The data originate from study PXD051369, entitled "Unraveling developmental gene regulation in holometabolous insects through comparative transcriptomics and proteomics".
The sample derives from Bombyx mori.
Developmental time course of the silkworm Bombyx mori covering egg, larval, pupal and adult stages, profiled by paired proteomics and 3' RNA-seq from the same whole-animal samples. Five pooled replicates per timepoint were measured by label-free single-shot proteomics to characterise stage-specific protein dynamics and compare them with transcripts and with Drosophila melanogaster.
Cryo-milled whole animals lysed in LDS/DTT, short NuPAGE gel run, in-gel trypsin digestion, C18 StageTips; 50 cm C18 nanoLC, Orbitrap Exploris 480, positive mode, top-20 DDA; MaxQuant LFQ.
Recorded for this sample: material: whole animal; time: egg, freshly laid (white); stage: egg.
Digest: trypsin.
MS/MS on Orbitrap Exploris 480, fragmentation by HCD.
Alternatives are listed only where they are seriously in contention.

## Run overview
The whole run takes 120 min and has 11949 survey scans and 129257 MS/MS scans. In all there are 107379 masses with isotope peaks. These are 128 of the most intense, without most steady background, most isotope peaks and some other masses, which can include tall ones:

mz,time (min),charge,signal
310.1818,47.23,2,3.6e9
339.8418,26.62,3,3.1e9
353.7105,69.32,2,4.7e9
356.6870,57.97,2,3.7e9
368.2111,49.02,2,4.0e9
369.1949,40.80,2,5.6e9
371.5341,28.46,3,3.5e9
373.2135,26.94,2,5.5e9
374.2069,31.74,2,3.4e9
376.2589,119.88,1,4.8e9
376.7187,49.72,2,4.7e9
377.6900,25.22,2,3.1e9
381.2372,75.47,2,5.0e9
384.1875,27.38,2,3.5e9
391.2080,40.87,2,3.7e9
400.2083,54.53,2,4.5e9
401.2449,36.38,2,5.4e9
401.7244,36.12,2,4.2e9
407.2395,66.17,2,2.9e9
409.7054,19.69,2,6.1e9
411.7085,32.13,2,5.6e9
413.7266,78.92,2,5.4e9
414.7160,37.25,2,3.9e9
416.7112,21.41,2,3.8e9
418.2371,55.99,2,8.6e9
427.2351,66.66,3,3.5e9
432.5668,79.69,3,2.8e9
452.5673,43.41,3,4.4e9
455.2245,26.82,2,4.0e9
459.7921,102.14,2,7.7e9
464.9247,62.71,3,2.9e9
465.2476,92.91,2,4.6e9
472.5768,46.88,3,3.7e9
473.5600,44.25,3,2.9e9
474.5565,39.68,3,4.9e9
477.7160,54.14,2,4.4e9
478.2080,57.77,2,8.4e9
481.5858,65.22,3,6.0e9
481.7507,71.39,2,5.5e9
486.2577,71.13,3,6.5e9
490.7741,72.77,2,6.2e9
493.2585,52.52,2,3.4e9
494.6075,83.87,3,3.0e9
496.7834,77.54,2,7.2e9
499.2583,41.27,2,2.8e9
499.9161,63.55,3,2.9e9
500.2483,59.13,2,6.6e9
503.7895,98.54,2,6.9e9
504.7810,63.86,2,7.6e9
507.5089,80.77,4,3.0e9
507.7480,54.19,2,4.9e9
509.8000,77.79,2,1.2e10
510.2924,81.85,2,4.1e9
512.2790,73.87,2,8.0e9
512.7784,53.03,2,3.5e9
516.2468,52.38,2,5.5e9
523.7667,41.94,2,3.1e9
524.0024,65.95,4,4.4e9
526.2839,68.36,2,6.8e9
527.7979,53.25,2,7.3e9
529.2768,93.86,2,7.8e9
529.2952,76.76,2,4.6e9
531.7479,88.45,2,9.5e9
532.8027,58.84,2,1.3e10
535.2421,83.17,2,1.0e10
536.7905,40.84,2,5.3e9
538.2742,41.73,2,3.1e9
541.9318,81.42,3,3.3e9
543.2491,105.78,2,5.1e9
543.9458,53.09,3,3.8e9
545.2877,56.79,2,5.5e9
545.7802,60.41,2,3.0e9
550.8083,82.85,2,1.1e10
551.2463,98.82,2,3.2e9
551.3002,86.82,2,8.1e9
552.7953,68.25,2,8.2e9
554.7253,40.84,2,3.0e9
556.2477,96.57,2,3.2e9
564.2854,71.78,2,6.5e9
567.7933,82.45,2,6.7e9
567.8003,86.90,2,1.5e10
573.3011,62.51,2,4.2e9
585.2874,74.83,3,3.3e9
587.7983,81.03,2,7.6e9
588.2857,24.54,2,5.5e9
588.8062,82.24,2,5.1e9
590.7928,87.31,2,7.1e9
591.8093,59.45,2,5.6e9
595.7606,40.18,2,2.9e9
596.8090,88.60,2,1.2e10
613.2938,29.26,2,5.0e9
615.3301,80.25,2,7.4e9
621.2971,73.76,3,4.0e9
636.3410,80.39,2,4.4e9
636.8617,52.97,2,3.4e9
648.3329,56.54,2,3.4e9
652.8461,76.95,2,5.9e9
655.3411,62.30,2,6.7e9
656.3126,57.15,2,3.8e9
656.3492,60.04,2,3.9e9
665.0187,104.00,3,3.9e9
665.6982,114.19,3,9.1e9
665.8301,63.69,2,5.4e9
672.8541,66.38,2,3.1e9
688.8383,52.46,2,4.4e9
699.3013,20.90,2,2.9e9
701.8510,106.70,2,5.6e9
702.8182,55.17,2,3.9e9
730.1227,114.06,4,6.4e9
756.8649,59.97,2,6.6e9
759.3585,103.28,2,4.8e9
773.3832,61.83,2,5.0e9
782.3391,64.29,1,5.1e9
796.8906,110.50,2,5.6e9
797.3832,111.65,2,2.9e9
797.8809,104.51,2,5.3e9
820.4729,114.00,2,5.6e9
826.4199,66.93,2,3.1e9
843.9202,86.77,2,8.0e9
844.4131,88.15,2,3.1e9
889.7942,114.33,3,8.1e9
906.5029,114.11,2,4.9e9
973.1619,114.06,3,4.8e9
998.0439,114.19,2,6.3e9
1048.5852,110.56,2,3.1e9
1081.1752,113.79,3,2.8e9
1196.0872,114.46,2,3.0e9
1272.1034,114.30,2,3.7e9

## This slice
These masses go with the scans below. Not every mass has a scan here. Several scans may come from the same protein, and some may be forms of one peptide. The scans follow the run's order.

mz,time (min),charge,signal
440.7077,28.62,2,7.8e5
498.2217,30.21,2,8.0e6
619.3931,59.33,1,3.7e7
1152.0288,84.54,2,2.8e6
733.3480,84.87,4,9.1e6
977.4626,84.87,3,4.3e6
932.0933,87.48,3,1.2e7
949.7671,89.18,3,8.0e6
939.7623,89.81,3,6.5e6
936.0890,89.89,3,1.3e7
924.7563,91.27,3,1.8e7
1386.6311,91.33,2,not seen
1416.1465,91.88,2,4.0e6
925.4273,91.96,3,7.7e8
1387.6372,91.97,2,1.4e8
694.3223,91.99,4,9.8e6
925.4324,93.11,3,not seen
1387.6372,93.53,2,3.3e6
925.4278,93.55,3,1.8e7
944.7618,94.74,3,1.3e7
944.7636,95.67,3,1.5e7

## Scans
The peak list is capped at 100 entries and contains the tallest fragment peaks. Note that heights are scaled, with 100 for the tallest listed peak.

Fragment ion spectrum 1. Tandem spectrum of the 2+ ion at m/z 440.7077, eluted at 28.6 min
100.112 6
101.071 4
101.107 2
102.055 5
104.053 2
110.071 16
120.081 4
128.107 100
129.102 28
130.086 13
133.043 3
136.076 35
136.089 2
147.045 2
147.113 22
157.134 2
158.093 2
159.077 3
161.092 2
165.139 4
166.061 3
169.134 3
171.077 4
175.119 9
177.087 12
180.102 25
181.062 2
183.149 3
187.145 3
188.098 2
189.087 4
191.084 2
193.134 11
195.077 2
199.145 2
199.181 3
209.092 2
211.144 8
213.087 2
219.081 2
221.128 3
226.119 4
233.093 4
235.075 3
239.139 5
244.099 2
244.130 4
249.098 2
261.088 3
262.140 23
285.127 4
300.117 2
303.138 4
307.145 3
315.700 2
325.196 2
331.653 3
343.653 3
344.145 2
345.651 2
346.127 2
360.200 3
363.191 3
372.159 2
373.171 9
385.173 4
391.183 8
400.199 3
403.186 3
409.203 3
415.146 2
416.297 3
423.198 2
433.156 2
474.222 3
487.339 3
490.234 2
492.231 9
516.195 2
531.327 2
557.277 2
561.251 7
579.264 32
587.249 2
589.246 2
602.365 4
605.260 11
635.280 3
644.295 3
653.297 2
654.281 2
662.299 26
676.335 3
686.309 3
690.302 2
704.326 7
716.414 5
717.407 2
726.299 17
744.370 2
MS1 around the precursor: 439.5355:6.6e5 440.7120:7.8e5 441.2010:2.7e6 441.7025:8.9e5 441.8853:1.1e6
Rank 1: KMETDVTG - 75% or anything else - 25%
Source protein: Vitellogenin (VG, Q27309), if the peptide is right
Peaks accounted for:
177.087 y2
391.183 y4
492.231 y5
490.234 b4
605.260 b5
303.138 b5(2+)
704.326 b6
159.077 y2-H2O
373.171 y4-H2O
474.222 y5-H2O
372.159 b3-NH3
587.249 b5-H2O
101.107 a1
676.335 a6
102.055 imm. E
104.053 imm. M

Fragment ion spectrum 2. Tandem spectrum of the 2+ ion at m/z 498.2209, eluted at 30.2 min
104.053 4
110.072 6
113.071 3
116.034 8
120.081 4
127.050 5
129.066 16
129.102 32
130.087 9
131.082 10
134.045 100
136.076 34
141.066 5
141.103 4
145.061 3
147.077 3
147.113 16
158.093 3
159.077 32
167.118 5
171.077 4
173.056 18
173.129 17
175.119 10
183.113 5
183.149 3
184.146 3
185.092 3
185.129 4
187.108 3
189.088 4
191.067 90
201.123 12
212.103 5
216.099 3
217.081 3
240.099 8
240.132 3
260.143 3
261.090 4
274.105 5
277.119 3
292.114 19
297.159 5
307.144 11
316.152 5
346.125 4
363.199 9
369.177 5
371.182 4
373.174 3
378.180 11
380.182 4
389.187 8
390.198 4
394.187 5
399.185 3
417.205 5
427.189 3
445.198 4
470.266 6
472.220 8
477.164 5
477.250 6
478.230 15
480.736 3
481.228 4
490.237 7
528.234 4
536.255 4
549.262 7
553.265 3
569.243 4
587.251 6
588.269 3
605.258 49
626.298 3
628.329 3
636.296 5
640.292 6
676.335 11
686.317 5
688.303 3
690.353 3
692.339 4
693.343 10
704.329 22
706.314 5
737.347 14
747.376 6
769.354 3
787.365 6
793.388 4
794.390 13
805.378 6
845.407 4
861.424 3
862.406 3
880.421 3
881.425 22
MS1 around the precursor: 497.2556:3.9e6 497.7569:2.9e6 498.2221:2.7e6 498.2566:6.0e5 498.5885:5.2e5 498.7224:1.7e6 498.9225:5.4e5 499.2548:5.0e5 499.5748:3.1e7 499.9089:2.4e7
Rank 1: KMETDVTGD - 99%
Source protein: Vitellogenin (VG, Q27309)
Peaks accounted for:
134.045 y1
191.067 y2
292.114 y3
260.143 b2
389.187 b3
490.237 b4
605.258 b5
704.329 b6
805.378 b7
862.406 b8
116.034 y1-H2O
173.056 y2-H2O
274.105 y3-H2O
373.174 y4-H2O
472.220 b4-H2O
587.251 b5-H2O
686.317 b6-H2O
787.365 b7-H2O
394.187 b7-H2O(2+)
676.335 a6
131.082 int. TG-CO
141.066 int. TG-H2O
159.077 int. TG
173.129 int. VT-CO
183.113 int. VT-H2O
189.088 int. TD-CO
201.123 int. VT
217.081 int. TD
261.090 int. ME
316.152 int. TDV
346.125 int. ETD
477.164 int. METD
104.053 imm. M

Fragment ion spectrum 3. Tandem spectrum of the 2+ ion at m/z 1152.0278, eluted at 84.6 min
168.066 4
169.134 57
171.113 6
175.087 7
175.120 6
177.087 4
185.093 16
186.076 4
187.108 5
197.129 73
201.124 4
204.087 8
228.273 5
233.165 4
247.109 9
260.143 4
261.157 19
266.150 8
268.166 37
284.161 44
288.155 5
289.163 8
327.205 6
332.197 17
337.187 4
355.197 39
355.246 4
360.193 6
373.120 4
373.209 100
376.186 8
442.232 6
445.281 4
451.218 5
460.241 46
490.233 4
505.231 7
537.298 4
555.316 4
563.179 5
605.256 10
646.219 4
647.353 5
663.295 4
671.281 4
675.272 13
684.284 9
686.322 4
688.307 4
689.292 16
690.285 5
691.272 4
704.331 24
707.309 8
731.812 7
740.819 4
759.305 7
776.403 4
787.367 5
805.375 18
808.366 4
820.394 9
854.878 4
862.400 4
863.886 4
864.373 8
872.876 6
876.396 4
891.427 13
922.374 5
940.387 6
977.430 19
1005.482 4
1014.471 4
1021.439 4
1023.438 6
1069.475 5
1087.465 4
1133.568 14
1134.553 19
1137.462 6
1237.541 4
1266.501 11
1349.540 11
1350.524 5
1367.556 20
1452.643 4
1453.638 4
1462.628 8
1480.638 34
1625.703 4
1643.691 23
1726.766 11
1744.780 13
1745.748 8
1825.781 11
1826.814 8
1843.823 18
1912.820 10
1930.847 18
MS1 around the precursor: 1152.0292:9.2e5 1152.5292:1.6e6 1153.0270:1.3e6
Against scan 2, the neutral mass is about 1307.61 Da heavier. The peaks in common include scan 2's b2, b4, b5, b6, b7 and b8.
Rank 1: KMETDVTGDC(cam)ETLYTVSPVAS - 99%
Source protein: Vitellogenin (VG, Q27309)
Peaks accounted for:
177.087 y2
373.209 y4
460.241 y5
260.143 b2
490.233 b4
605.256 b5
704.331 b6
805.375 b7
862.400 b8
977.430 b9
1137.462 b10
1266.501 b11
1367.556 b12
684.284 b12(2+)
1480.638 b13
740.819 b13(2+)
1643.691 b14
872.876 b15(2+)
1843.823 b16
1930.847 b17
355.197 y4-H2O
442.232 y5-H2O
686.322 b6-H2O
787.367 b7-H2O
1349.540 b12-H2O
1350.524 b12-NH3
675.272 b12-H2O(2+)
1462.628 b13-H2O
731.812 b13-H2O(2+)
1625.703 b14-H2O
864.373 b15-NH3(2+)
1825.781 b16-H2O
1826.814 b16-NH3
1912.820 b17-H2O
1452.643 a13
169.134 int. PV-CO
171.113 int. VA
185.093 int. SP
187.108 int. VS
197.129 int. PV
201.124 int. VT
266.150 int. VSP-H2O
268.166 int. PVA
284.161 int. VSP
288.155 int. TVS
451.218 int. YTVS
1453.638 a13 13C

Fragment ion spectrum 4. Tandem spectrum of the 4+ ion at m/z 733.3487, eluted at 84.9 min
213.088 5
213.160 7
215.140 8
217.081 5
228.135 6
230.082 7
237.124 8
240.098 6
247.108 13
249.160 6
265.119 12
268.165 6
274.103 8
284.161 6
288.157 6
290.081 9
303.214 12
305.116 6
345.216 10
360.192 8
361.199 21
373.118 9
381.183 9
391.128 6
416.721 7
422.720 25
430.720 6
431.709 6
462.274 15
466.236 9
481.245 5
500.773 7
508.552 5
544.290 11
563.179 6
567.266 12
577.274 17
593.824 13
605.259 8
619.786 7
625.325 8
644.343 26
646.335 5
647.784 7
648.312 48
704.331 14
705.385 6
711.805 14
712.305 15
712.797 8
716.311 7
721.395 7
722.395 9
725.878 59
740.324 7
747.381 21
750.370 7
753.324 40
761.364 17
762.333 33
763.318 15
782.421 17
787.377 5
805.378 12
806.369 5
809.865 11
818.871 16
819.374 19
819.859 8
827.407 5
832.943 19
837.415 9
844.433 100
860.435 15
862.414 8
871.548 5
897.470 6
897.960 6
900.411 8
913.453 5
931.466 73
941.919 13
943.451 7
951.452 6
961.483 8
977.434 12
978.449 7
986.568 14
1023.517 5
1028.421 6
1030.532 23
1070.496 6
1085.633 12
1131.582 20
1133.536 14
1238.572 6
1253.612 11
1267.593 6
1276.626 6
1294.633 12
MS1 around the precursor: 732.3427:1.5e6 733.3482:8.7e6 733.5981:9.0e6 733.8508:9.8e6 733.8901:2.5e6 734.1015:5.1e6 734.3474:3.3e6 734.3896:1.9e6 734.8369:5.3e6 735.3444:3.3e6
Compared with scan 3, this peptide measures about 627.32 Da heavier. The peaks in common include that scan's b5, b6, b7, b8 and b9.
Rank 1: KMETDVTGDC(cam)ETLYTVSPVASEWRR - 99%
Source protein: Vitellogenin (VG, Q27309)
Peaks accounted for:
646.335 y4
500.773 y8(2+)
544.290 y9(2+)
593.824 y10(2+)
644.343 y11(2+)
725.878 y12(2+)
782.421 y13(2+)
832.943 y14(2+)
897.470 y15(2+)
605.259 b5
704.331 b6
805.378 b7
862.414 b8
431.709 b8(2+)
977.434 b9
787.377 b7-H2O

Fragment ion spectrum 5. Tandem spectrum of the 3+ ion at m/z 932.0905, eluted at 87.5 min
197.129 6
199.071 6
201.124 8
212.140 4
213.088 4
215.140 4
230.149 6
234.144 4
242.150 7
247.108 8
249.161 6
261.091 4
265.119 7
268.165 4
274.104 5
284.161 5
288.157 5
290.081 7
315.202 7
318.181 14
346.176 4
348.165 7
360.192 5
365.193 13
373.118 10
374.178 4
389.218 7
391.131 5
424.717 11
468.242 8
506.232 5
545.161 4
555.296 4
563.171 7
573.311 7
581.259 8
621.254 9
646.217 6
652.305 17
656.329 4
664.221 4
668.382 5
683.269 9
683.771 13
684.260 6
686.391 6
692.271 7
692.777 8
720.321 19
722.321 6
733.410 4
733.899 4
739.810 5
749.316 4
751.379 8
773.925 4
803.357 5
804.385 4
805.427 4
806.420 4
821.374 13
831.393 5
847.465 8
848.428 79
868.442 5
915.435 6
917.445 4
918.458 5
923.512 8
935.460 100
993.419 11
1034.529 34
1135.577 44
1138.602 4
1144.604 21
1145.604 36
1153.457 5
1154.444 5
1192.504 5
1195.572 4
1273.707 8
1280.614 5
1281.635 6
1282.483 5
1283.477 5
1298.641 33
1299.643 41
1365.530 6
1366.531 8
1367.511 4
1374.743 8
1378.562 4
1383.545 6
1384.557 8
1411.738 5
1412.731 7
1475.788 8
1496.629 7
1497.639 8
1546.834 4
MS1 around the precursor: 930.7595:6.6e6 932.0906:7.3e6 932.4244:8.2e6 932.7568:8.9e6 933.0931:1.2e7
Rank 1: KM(ox)ETDVTGDC(cam)ETLYTVSPVASEW(kyn)R - 90%
Source protein: Vitellogenin (VG, Q27309)
Peaks accounted for:
365.193 y2
652.305 y5
751.379 y6
848.428 y7
424.717 y7(2+)
935.460 y8
1034.529 y9
1135.577 y10
1298.641 y11
1411.738 y12
506.232 b4
621.254 b5
720.321 b6
821.374 b7
993.419 b9
1153.457 b10
1282.483 b11
1383.545 b12
692.271 b12(2+)
1496.629 b13
348.165 y2-NH3
831.393 y7-NH3
917.445 y8-H2O
1280.614 y11-H2O
212.140 b2-CH4SO
656.329 b6-CH4SO
803.357 b7-H2O
1365.530 b12-H2O
1366.531 b12-NH3
683.269 b12-H2O(2+)
683.771 b12-NH3(2+)
739.810 b13-H2O(2+)
197.129 int. PV
201.124 int. VT
215.140 int. TL
247.108 int. YT-H2O
265.119 int. YT
268.165 int. PVA
274.104 int. TGD
284.161 int. VSP
288.157 int. TVS
290.081 int. C(cam)E
373.118 int. C(cam)ET-H2O
391.131 int. C(cam)ET
692.777 b12(2+) 13C
1283.477 b11 13C
1299.643 y11 13C
1384.557 b12 13C
1412.731 y12 13C
1497.639 b13 13C

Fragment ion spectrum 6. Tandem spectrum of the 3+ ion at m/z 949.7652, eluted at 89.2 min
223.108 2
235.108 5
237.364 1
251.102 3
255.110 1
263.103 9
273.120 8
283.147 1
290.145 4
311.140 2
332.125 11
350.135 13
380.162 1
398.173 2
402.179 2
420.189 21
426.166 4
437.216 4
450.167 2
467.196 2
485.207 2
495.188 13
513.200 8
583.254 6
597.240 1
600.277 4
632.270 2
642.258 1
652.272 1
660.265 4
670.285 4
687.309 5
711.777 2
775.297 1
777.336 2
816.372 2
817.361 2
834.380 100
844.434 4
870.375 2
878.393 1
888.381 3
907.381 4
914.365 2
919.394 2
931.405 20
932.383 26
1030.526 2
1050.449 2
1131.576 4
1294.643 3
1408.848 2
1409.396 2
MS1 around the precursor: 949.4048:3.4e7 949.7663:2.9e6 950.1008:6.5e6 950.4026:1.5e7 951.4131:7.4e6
Rank 1: K(cam)M(ox)ETDVTGDC(cam)ETLYTVSPVASEWR - 25% or (cam)-KM(ox)ETDVTGDC(cam)ETLYTVSPVASEWR - 10% or anything else - 65%
The doubt is over which residue is modified.
Source protein: Vitellogenin (VG, Q27309), if the peptide is right
Peaks accounted for (top candidate):
844.434 y7
1030.526 y9
1131.576 y10
1294.643 y11
777.336 b6
878.393 b7
1050.449 b9
273.120 b4-H2O(2+)
660.265 b5-H2O
711.777 b12-H2O(2+)

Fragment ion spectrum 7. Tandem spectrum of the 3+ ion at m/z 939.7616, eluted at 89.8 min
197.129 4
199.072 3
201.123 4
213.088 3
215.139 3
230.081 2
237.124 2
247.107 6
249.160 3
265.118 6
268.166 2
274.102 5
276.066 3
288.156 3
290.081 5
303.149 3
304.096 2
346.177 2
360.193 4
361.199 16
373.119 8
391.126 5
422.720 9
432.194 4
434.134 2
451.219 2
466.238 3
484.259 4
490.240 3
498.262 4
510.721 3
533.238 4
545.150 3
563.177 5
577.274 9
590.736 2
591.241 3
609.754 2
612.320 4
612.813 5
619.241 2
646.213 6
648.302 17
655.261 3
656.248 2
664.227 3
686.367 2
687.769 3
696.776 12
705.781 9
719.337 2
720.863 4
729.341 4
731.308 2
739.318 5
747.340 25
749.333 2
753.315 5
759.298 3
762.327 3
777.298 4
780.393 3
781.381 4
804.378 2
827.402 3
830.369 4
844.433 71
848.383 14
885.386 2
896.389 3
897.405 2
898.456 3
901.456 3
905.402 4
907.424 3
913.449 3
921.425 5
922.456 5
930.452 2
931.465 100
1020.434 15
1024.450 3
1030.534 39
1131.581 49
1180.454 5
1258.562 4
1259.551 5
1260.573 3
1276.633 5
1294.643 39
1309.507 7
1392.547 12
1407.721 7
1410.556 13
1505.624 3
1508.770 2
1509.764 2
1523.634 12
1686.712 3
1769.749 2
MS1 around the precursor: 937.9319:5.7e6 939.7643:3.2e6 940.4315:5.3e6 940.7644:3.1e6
Rank 1: (carb)-KMETDVTGDC(cam)ETLYTVSPVASEWR - 40% or anything else - 60%
Source protein: Vitellogenin (VG, Q27309), if the peptide is right
Peaks accounted for:
361.199 y2
490.240 y3
577.274 y4
648.302 y5
844.433 y7
422.720 y7(2+)
931.465 y8
466.238 y8(2+)
1030.534 y9
1131.581 y10
1294.643 y11
1407.721 y12
1508.770 y13
303.149 b2
432.194 b3
533.238 b4
747.340 b6
848.383 b7
905.402 b8
1020.434 b9
510.721 b9(2+)
1180.454 b10
590.736 b10(2+)
1309.507 b11
655.261 b11(2+)
1410.556 b12
705.781 b12(2+)
1523.634 b13
762.327 b13(2+)
1686.712 b14
827.402 y7-NH3
913.449 y8-H2O
1276.633 y11-H2O
830.369 b7-H2O
1392.547 b12-H2O
696.776 b12-H2O(2+)
1505.624 b13-H2O
753.315 b13-H2O(2+)
1769.749 b15-H2O
719.337 a6
197.129 int. PV
201.123 int. VT
215.139 int. TL
237.124 int. YT-CO
247.107 int. YT-H2O
265.118 int. YT
268.166 int. PVA
274.102 int. TGD
276.066 int. DC(cam)
288.156 int. TVS
290.081 int. C(cam)E
373.119 int. C(cam)ET-H2O
391.126 int. C(cam)ET
434.134 int. TGDC(cam)
451.219 int. YTVS
591.241 b10(2+) 13C
1509.764 y13 13C

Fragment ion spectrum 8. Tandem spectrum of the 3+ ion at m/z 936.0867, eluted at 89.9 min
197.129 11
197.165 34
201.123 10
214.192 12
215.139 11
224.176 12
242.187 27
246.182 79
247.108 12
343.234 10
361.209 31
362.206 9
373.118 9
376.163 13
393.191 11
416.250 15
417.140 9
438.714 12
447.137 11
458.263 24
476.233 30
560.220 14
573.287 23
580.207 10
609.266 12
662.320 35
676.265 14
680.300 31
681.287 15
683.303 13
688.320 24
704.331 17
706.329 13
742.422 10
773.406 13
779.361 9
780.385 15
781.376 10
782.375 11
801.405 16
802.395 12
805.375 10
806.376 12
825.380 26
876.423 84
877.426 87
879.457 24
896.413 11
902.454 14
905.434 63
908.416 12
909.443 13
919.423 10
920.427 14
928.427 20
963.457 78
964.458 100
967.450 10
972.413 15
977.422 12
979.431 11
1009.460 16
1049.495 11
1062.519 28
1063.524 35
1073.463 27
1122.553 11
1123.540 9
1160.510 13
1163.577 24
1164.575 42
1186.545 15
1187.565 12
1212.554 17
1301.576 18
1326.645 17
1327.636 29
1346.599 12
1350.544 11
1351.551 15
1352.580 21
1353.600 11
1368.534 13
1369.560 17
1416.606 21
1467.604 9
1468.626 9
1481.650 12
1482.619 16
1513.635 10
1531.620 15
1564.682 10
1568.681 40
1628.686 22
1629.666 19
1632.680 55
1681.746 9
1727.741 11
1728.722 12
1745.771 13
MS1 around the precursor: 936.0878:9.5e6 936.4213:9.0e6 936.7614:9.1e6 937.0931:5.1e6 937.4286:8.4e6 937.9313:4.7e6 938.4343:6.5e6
Against scan 4, the neutral mass is about 124.13 Da lighter. The peaks in common include scan 4's b6, b7 and b9. Shifted by that mass, divided by the ion's charge: that scan's y8(2+) to 438.714 (y7(2+) here).
Rank 1: KMETDVTGDC(cam)ETLYTVSPVASEW(diox)R - 85% or anything else - 15%
Source protein: Vitellogenin (VG, Q27309)
Peaks accounted for:
393.191 y2
609.266 y4
680.300 y5
779.361 y6
876.423 y7
438.714 y7(2+)
963.457 y8
1062.519 y9
1163.577 y10
1326.645 y11
704.331 b6
805.375 b7
977.422 b9
376.163 y2-NH3
573.287 y10-H2O(2+)
560.220 b10-H2O(2+)
1350.544 b12-NH3
1727.741 b15-NH3
877.426 y7 13C
1063.524 y9 13C
1351.551 b12-NH3 13C

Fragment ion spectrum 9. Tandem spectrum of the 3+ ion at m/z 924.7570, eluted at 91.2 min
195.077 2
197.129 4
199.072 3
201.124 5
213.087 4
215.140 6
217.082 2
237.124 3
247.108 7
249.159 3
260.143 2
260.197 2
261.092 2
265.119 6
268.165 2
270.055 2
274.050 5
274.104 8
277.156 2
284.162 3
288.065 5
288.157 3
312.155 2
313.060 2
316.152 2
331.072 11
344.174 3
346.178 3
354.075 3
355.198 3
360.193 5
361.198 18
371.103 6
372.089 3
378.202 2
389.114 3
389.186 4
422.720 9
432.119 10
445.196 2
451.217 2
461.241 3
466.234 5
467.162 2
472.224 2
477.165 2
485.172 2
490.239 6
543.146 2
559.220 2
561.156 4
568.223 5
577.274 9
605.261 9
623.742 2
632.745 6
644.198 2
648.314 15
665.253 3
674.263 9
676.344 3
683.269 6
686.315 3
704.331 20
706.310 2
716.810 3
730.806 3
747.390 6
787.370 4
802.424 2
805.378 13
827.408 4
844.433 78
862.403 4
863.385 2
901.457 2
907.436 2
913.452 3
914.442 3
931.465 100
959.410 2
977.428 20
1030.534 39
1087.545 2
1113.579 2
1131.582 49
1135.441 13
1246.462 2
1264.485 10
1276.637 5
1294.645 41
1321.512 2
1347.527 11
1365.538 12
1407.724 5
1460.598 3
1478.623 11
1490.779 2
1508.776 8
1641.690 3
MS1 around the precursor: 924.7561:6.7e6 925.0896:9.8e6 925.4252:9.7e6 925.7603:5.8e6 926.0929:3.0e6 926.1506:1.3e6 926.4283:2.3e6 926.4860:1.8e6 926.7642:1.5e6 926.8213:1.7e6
Rank 1: KM(ox)ETD(-h2o)VTGDC(cam)ETLYTVSPVASEWR - 25% or KM(ox)ETDVTGD(-h2o)C(cam)ETLYTVSPVASEWR - 20% or KM(ox)ETDVT(-h2o)GDC(cam)ETLYTVSPVASEWR - 15% or KM(ox)ET(-h2o)DVTGDC(cam)ETLYTVSPVASEWR - 15% or anything else - 25%
The doubt is over which residue is modified.
Source protein: Vitellogenin (VG, Q27309), if the peptide is right
Peaks accounted for (top candidate):
361.198 y2
490.239 y3
577.274 y4
648.314 y5
844.433 y7
422.720 y7(2+)
931.465 y8
466.234 y8(2+)
1030.534 y9
1131.582 y10
1294.645 y11
1407.724 y12
1508.776 y13
1135.441 b10
568.223 b10(2+)
1264.485 b11
632.745 b11(2+)
1365.538 b12
683.269 b12(2+)
1478.623 b13
1641.690 b14
344.174 y2-NH3
827.408 y7-NH3
913.452 y8-H2O
914.442 y8-NH3
1113.579 y10-H2O
1276.637 y11-H2O
1490.779 y13-H2O
559.220 b10-H2O(2+)
1246.462 b11-H2O
623.742 b11-H2O(2+)
1347.527 b12-H2O
674.263 b12-H2O(2+)
1460.598 b13-H2O
730.806 b13-H2O(2+)
197.129 int. PV
199.072 int. TD(-h2o)
201.124 int. VT
215.140 int. TL
217.082 int. SE
237.124 int. YT-CO
247.108 int. YT-H2O
249.159 int. LY-CO
265.119 int. YT
268.165 int. PVA
274.104 int. TGD
277.156 int. LY
284.162 int. VSP
288.157 int. TVS
355.198 int. SPVA
360.193 int. TLY-H2O
378.202 int. TLY
451.217 int. YTVS

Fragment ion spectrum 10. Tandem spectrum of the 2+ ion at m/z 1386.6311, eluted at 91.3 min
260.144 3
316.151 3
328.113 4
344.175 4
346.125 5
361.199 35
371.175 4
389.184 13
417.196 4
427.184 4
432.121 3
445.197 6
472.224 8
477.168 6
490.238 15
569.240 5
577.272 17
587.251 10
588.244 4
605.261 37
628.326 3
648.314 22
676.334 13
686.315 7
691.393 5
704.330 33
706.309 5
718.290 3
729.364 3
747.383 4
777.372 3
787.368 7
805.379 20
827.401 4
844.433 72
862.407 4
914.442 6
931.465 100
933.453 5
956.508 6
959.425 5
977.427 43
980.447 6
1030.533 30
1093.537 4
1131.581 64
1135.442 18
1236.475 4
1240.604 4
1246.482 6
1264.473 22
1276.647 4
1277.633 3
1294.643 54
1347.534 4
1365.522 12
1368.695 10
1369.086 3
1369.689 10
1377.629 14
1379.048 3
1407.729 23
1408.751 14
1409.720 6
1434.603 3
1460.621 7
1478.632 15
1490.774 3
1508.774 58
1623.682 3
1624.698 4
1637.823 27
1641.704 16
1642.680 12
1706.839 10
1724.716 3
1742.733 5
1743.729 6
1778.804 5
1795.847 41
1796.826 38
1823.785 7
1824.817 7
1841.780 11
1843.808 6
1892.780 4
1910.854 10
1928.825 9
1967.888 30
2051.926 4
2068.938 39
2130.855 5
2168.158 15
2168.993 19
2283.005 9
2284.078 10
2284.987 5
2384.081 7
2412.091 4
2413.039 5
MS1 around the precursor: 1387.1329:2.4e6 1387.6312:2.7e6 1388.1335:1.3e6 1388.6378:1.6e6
Rank 1: KM(ox)ETD(-h2o)VTGDC(cam)ETLYTVSPVASEWR - 25% or KM(ox)ETDVTGD(-h2o)C(cam)ETLYTVSPVASEWR - 20% or KM(ox)ET(-h2o)DVTGDC(cam)ETLYTVSPVASEWR - 15% or KM(ox)ETDVT(-h2o)GDC(cam)ETLYTVSPVASEWR - 15% or anything else - 25%
The doubt is over which residue is modified.
Source protein: Vitellogenin (VG, Q27309), if the peptide is right
Peaks accounted for (top candidate):
361.199 y2
490.238 y3
577.272 y4
648.314 y5
747.383 y6
844.433 y7
931.465 y8
1030.533 y9
1131.581 y10
1294.643 y11
1407.729 y12
1508.774 y13
1637.823 y14
1135.442 b10
1264.473 b11
1365.522 b12
1478.632 b13
1641.704 b14
1742.733 b15
1841.780 b16
1928.825 b17
2283.005 b21
2412.091 b22
344.175 y2-NH3
472.224 y3-H2O
729.364 y6-H2O
827.401 y7-NH3
914.442 y8-NH3
1276.647 y11-H2O
1277.633 y11-NH3
1490.774 y13-H2O
1246.482 b11-H2O
1347.534 b12-H2O
1460.621 b13-H2O
1623.682 b14-H2O
1724.716 b15-H2O
1823.785 b16-H2O
2384.081 a22
1377.629 precursor-H2O(2+)
328.113 int. ETD(-h2o)
427.184 int. ETD(-h2o)V
1624.698 b14-H2O 13C
1743.729 b15 13C

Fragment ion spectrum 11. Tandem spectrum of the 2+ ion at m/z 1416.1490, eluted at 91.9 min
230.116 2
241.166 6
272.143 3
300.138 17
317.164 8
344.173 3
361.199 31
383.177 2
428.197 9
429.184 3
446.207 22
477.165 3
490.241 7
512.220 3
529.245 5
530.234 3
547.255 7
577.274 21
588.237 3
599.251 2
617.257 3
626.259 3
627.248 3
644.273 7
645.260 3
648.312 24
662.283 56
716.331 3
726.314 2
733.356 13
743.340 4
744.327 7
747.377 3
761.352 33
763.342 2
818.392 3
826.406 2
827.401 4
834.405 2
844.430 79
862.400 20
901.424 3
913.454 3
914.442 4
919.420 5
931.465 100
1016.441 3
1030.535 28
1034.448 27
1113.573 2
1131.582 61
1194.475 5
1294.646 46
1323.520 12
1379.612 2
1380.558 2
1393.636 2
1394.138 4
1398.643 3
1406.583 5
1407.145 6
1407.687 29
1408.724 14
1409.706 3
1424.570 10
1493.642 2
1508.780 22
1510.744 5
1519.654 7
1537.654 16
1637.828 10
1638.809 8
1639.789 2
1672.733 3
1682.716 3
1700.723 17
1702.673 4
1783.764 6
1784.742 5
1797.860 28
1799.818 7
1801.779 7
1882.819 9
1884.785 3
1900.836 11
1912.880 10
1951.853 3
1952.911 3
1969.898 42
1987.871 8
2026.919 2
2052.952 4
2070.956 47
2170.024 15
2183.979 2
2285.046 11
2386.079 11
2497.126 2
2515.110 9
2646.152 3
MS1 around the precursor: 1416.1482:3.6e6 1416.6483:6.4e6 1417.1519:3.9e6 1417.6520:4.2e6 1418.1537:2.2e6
Rank 1: (cam)-KMETDVTGDC(cam)ETLYTVSPVASEWR - 55% or K(cam)METDVTGDC(cam)ETLYTVSPVASEWR - 15% or anything else - 30%
The doubt is over which residue is modified.
Source protein: Vitellogenin (VG, Q27309), if the peptide is right
Peaks accounted for (top candidate):
361.199 y2
490.241 y3
577.274 y4
648.312 y5
747.377 y6
844.430 y7
931.465 y8
1030.535 y9
1131.582 y10
1294.646 y11
1508.780 y13
1637.828 y14
1797.860 y15
1912.880 y16
1969.898 y17
2070.956 y18
2170.024 y19
2285.046 y20
2386.079 y21
317.164 b2
446.207 b3
547.255 b4
662.283 b5
761.352 b6
862.400 b7
919.420 b8
1034.448 b9
1194.475 b10
1323.520 b11
1424.570 b12
1537.654 b13
1700.723 b14
1801.779 b15
1900.836 b16
1987.871 b17
2183.979 b19
344.173 y2-NH3
827.401 y7-NH3
913.454 y8-H2O
914.442 y8-NH3
1113.573 y10-H2O
2052.952 y18-H2O
2497.126 y22-H2O
300.138 b2-NH3
428.197 b3-H2O
429.184 b3-NH3
529.245 b4-H2O
530.234 b4-NH3
644.273 b5-H2O
645.260 b5-NH3
743.340 b6-H2O
744.327 b6-NH3
1016.441 b9-H2O
1519.654 b13-H2O
1682.716 b14-H2O
1783.764 b15-H2O
1784.742 b15-NH3
1882.819 b16-H2O
733.356 a6
834.405 a7
1672.733 a14
1407.145 precursor-H2O(2+)
477.165 int. METD

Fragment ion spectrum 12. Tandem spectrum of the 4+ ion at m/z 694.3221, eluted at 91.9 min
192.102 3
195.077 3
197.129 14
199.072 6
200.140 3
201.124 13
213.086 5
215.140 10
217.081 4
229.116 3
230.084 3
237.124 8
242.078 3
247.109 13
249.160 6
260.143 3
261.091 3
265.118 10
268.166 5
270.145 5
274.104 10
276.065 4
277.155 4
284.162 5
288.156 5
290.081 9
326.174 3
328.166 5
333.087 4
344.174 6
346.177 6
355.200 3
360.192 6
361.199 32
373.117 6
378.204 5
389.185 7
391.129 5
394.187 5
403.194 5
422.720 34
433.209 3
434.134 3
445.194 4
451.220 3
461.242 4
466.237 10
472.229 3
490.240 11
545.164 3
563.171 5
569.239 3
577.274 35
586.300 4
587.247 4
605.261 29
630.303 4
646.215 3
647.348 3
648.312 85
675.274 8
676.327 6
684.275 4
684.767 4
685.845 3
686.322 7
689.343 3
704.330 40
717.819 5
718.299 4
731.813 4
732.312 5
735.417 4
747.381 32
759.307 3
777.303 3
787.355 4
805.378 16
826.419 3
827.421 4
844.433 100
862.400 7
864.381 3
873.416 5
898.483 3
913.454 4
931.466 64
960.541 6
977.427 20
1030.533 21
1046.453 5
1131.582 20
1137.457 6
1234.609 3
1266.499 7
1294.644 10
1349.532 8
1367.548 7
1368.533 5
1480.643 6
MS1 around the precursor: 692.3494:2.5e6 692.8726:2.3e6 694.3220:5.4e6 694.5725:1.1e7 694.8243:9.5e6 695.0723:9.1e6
Relative to scan 8, the neutral mass is about 31.98 Da lighter. Recurring here: that scan's b6, b7 and b9. Moved by the same mass, divided by the ion's charge: that scan's y4 to 577.274, y5 to 648.312, y6 to 747.381, y7 to 844.433, y7(2+) to 422.720.
Rank 1: KMETDVTGDC(cam)ETLYTVSPVASEWR - 99%
Source protein: Vitellogenin (VG, Q27309)
Peaks accounted for:
361.199 y2
577.274 y4
648.312 y5
747.381 y6
844.433 y7
422.720 y7(2+)
931.466 y8
466.237 y8(2+)
1030.533 y9
1131.582 y10
1294.644 y11
260.143 b2
389.185 b3
605.261 b5
704.330 b6
805.378 b7
403.194 b7(2+)
862.400 b8
977.427 b9
1137.457 b10
1266.499 b11
1367.548 b12
684.275 b12(2+)
1480.643 b13
344.174 y2-NH3
472.229 y3-H2O
630.303 y5-H2O
826.419 y7-H2O
913.454 y8-H2O
587.247 b5-H2O
686.322 b6-H2O
394.187 b7-H2O(2+)
1349.532 b12-H2O
675.274 b12-H2O(2+)
731.813 b13-H2O(2+)
732.312 b13-NH3(2+)
197.129 int. PV
199.072 int. TD-H2O
201.124 int. VT
215.140 int. TL
217.081 int. TD
237.124 int. YT-CO
247.109 int. YT-H2O
249.160 int. LY-CO
261.091 int. ME
265.118 int. YT
268.166 int. PVA
270.145 int. TVS-H2O
274.104 int. TGD
276.065 int. DC(cam)
277.155 int. LY
284.162 int. VSP
288.156 int. TVS
290.081 int. C(cam)E
333.087 int. GDC(cam)
355.200 int. SPVA
360.192 int. TLY-H2O
373.117 int. C(cam)ET-H2O
378.204 int. TLY
391.129 int. C(cam)ET
434.134 int. TGDC(cam)
445.194 int. ETDV
451.220 int. YTVS

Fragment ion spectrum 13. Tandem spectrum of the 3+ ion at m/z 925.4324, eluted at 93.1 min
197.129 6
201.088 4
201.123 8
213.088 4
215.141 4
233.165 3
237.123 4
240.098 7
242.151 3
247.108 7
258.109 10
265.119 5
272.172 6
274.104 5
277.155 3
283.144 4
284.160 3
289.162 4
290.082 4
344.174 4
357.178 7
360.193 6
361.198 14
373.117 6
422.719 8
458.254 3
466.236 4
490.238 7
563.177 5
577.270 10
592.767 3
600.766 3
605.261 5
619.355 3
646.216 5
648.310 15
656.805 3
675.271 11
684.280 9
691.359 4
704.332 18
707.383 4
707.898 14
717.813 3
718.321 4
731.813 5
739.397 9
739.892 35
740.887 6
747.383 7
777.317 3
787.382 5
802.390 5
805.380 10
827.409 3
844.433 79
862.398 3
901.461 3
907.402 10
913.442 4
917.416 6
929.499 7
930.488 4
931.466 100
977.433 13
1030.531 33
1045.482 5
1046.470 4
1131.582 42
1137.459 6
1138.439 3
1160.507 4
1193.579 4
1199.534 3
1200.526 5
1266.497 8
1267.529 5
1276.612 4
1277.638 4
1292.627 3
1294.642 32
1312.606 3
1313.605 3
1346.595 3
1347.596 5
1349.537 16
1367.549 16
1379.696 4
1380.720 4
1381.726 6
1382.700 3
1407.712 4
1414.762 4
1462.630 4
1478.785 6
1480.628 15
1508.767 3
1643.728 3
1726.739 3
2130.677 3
The same neutral mass as scan 12, at another charge. The peaks in common include scan 12's y6, y7, y7(2+), y8, y8(2+), y9, y10 and y11.
Rank 1: KMETDVTGDC(cam)ETLYTVSPVASEWR - 90%
Source protein: Vitellogenin (VG, Q27309)
Peaks accounted for:
361.198 y2
577.270 y4
648.310 y5
747.383 y6
844.433 y7
422.719 y7(2+)
931.466 y8
466.236 y8(2+)
1030.531 y9
1131.582 y10
1294.642 y11
1407.712 y12
1508.767 y13
490.238 b4
605.261 b5
704.332 b6
805.380 b7
862.398 b8
977.433 b9
1137.459 b10
1266.497 b11
1367.549 b12
684.280 b12(2+)
1480.628 b13
344.174 y2-NH3
827.409 y7-NH3
913.442 y8-H2O
1277.638 y11-NH3
1349.537 b12-H2O
675.271 b12-H2O(2+)
1462.630 b13-H2O
731.813 b13-H2O(2+)
1726.739 b15-H2O
197.129 int. PV
201.123 int. VT
215.141 int. TL
237.123 int. YT-CO
247.108 int. YT-H2O
265.119 int. YT
274.104 int. TGD
277.155 int. LY
284.160 int. VSP
290.082 int. C(cam)E

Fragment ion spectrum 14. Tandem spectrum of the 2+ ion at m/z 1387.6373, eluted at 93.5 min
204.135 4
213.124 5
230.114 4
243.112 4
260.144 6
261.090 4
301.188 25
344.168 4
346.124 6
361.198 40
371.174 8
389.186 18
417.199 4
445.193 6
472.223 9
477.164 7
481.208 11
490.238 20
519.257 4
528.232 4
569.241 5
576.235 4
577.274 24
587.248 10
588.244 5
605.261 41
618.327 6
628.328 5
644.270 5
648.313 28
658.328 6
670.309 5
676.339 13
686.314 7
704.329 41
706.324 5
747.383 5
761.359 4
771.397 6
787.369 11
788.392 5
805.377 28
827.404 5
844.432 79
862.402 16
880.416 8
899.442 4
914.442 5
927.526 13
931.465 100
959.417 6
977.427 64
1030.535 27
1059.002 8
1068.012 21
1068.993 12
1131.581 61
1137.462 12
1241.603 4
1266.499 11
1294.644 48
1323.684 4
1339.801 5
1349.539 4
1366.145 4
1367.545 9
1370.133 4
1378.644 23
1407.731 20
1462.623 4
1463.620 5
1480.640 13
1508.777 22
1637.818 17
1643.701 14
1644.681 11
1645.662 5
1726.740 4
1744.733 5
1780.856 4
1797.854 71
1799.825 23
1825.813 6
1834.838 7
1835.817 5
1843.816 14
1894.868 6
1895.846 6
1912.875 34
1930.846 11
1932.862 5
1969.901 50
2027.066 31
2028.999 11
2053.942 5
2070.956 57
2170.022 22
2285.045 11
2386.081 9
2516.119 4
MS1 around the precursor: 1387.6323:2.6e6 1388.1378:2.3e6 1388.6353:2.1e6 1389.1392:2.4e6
The same neutral mass as scan 12, in a different charge state, but 2 min later. The peaks in common include scan 12's y4, y5, y6, y7, y8, y9, y10 and y11.
Rank 1: KMETDVTGDC(cam)ETLYTVSPVASEWR - 99%
Source protein: Vitellogenin (VG, Q27309)
Peaks accounted for:
361.198 y2
577.274 y4
648.313 y5
747.383 y6
844.432 y7
931.465 y8
1030.535 y9
1131.581 y10
1294.644 y11
1407.731 y12
1508.777 y13
1637.818 y14
1797.854 y15
899.442 y15(2+)
1912.875 y16
1969.901 y17
2070.956 y18
2170.022 y19
2386.081 y21
260.144 b2
389.186 b3
490.238 b4
605.261 b5
704.329 b6
805.377 b7
862.402 b8
977.427 b9
1137.462 b10
1266.499 b11
1367.545 b12
1480.640 b13
1643.701 b14
1744.733 b15
1843.816 b16
1930.846 b17
2285.045 b21
344.168 y2-NH3
827.404 y7-NH3
914.442 y8-NH3
1894.868 y16-H2O
1895.846 y16-NH3
2053.942 y18-NH3
371.174 b3-H2O
472.223 b4-H2O
587.248 b5-H2O
686.314 b6-H2O
787.369 b7-H2O
959.417 b9-H2O
1349.539 b12-H2O
1462.623 b13-H2O
1463.620 b13-NH3
1726.740 b15-H2O
1825.813 b16-H2O
676.339 a6
1378.644 precursor-H2O(2+)
261.090 int. ME
346.124 int. ETD
417.199 int. TDVT
445.193 int. ETDV
477.164 int. METD

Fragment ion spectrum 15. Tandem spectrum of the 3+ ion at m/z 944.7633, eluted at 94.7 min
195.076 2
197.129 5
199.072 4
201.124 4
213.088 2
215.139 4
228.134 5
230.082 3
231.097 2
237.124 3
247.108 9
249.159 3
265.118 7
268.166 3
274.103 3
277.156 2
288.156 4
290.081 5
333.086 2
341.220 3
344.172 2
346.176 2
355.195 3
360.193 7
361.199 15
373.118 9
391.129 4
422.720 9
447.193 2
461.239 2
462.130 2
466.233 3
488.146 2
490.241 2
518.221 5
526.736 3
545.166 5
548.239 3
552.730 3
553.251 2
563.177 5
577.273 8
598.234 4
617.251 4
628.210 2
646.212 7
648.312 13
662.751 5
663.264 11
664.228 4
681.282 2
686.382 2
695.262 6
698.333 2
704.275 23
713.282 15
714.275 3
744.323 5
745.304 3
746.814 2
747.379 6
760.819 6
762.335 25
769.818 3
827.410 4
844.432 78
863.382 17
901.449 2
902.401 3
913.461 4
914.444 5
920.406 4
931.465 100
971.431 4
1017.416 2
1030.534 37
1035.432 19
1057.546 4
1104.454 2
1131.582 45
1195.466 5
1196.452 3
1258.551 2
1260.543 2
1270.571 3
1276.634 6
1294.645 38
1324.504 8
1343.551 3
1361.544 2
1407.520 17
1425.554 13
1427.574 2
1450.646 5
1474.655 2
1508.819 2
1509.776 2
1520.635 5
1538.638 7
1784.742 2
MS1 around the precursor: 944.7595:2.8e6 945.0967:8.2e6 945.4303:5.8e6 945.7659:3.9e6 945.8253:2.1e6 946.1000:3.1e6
Against scan 13, this peptide measures about 57.99 Da heavier. The peaks in common include scan 13's y6, y7, y7(2+), y8, y8(2+), y9, y10 and y11. Shifted by that mass: scan 13's b4 to 548.239, b5 to 663.264, b6 to 762.335, b7 to 863.382, b8 to 920.406.
Rank 1: (ac)-KM(ox)ETDVTGDC(cam)ETLYTVSPVASEWR - 70% or anything else - 30%
Source protein: Vitellogenin (VG, Q27309), if the peptide is right
Peaks accounted for:
361.199 y2
490.241 y3
577.273 y4
648.312 y5
747.379 y6
844.432 y7
422.720 y7(2+)
931.465 y8
466.233 y8(2+)
1030.534 y9
1131.582 y10
1294.645 y11
447.193 b3
548.239 b4
663.264 b5
762.335 b6
863.382 b7
920.406 b8
1035.432 b9
518.221 b9(2+)
1195.466 b10
598.234 b10(2+)
1324.504 b11
662.751 b11(2+)
1425.554 b12
713.282 b12(2+)
1538.638 b13
769.818 b13(2+)
344.172 y2-NH3
827.410 y7-NH3
913.461 y8-H2O
914.444 y8-NH3
1276.634 y11-H2O
698.333 b6-CH4SO
744.323 b6-H2O
745.304 b6-NH3
902.401 b8-H2O
971.431 b9-CH4SO
1017.416 b9-H2O
704.275 b12-H2O(2+)
1520.635 b13-H2O
760.819 b13-H2O(2+)
1784.742 b15-H2O
197.129 int. PV
201.124 int. VT
213.088 int. ET-H2O
215.139 int. TL
231.097 int. ET
237.124 int. YT-CO
247.108 int. YT-H2O
249.159 int. LY-CO
265.118 int. YT
268.166 int. PVA
274.103 int. TGD
277.156 int. LY
288.156 int. TVS
290.081 int. C(cam)E
333.086 int. GDC(cam)
355.195 int. SPVA
373.118 int. C(cam)ET-H2O
391.129 int. C(cam)ET
462.130 int. GDC(cam)E

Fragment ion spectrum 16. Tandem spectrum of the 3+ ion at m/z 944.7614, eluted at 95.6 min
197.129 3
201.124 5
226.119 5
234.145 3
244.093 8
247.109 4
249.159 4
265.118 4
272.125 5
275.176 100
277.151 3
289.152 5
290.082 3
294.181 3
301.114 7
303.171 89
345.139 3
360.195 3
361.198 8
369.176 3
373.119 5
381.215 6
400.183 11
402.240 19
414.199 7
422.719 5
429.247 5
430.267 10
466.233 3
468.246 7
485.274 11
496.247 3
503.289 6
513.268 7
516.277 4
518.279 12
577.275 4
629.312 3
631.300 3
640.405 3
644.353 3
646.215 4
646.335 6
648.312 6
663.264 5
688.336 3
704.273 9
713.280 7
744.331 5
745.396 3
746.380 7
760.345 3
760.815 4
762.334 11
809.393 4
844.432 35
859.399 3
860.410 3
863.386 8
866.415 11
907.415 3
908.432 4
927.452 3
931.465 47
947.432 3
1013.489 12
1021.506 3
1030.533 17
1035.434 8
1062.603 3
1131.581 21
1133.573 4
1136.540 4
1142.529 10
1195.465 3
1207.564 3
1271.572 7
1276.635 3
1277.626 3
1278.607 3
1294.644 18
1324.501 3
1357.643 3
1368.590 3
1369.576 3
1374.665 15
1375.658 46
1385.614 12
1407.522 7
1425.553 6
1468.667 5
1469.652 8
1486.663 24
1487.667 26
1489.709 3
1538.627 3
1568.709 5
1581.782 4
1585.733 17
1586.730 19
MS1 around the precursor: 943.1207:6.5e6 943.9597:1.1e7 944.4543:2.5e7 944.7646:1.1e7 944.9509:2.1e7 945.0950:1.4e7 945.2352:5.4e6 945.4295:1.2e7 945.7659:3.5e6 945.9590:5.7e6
Relative to scan 13, the neutral mass is about 57.99 Da heavier. Shared peaks include that scan's y5, y7, y7(2+), y8, y8(2+), y9, y10 and y11. Moved by the same mass: that scan's b5 to 663.264, b6 to 762.334, b7 to 863.386, b9 to 1035.434, b10 to 1195.465.
Rank 1: (ac)-KM(ox)ETDVTGDC(cam)ETLYTVSPVASEWR - 55% or K(ac)M(ox)ETDVTGDC(cam)ETLYTVSPVASEWR - 10% or anything else - 35%
The doubt is over which residue is modified.
Source protein: Vitellogenin (VG, Q27309), if the peptide is right
Peaks accounted for (top candidate):
361.198 y2
577.275 y4
648.312 y5
844.432 y7
422.719 y7(2+)
931.465 y8
466.233 y8(2+)
1030.533 y9
1131.581 y10
1294.644 y11
663.264 b5
762.334 b6
863.386 b7
1035.434 b9
1195.465 b10
1324.501 b11
1425.553 b12
713.280 b12(2+)
1538.627 b13
1276.635 y11-H2O
1277.626 y11-NH3
746.380 y13-NH3(2+)
744.331 b6-H2O
704.273 b12-H2O(2+)
760.815 b13-H2O(2+)

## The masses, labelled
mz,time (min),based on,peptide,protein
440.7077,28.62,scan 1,KMETDVTG (uncertain),"VG, if the peptide is right"
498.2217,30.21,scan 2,KMETDVTGD,VG
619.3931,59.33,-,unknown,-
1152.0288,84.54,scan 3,KMETDVTGDC(cam)ETLYTVSPVAS,VG
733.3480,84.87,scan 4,KMETDVTGDC(cam)ETLYTVSPVASEWRR,VG
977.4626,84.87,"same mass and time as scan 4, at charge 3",KMETDVTGDC(cam)ETLYTVSPVASEWRR,VG
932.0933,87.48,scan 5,KM(ox)ETDVTGDC(cam)ETLYTVSPVASEW(kyn)R,VG
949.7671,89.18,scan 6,K(cam)M(ox)ETDVTGDC(cam)ETLYTVSPVASEWR (only a guess),"VG, if the peptide is right"
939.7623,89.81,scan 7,(carb)-KMETDVTGDC(cam)ETLYTVSPVASEWR (only a guess),"VG, if the peptide is right"
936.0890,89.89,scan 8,KMETDVTGDC(cam)ETLYTVSPVASEW(diox)R,VG
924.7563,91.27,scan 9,KM(ox)ETD(-h2o)VTGDC(cam)ETLYTVSPVASEWR (only a guess),"VG, if the peptide is right"
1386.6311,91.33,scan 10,KM(ox)ETD(-h2o)VTGDC(cam)ETLYTVSPVASEWR (only a guess),"VG, if the peptide is right"
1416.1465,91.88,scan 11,(cam)-KMETDVTGDC(cam)ETLYTVSPVASEWR (uncertain),"VG, if the peptide is right"
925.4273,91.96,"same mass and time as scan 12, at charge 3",KMETDVTGDC(cam)ETLYTVSPVASEWR,VG
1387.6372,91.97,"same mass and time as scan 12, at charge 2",KMETDVTGDC(cam)ETLYTVSPVASEWR,VG
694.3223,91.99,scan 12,KMETDVTGDC(cam)ETLYTVSPVASEWR,VG
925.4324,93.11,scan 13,KMETDVTGDC(cam)ETLYTVSPVASEWR,VG
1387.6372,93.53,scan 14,KMETDVTGDC(cam)ETLYTVSPVASEWR,VG
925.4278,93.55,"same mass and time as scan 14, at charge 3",KMETDVTGDC(cam)ETLYTVSPVASEWR,VG
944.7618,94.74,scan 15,(ac)-KM(ox)ETDVTGDC(cam)ETLYTVSPVASEWR (uncertain),"VG, if the peptide is right"
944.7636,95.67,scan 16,(ac)-KM(ox)ETDVTGDC(cam)ETLYTVSPVASEWR (uncertain),"VG, if the peptide is right"

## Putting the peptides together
- Scans 2, 3, 4, 5, 8, 12, 13 and 14: 4 peptides of Vitellogenin (VG, Q27309). These scans cover residues 175-199 of its 1782 residues. Scans 1, 6, 7, 9, 10, 11, 15 and 16 may belong here too.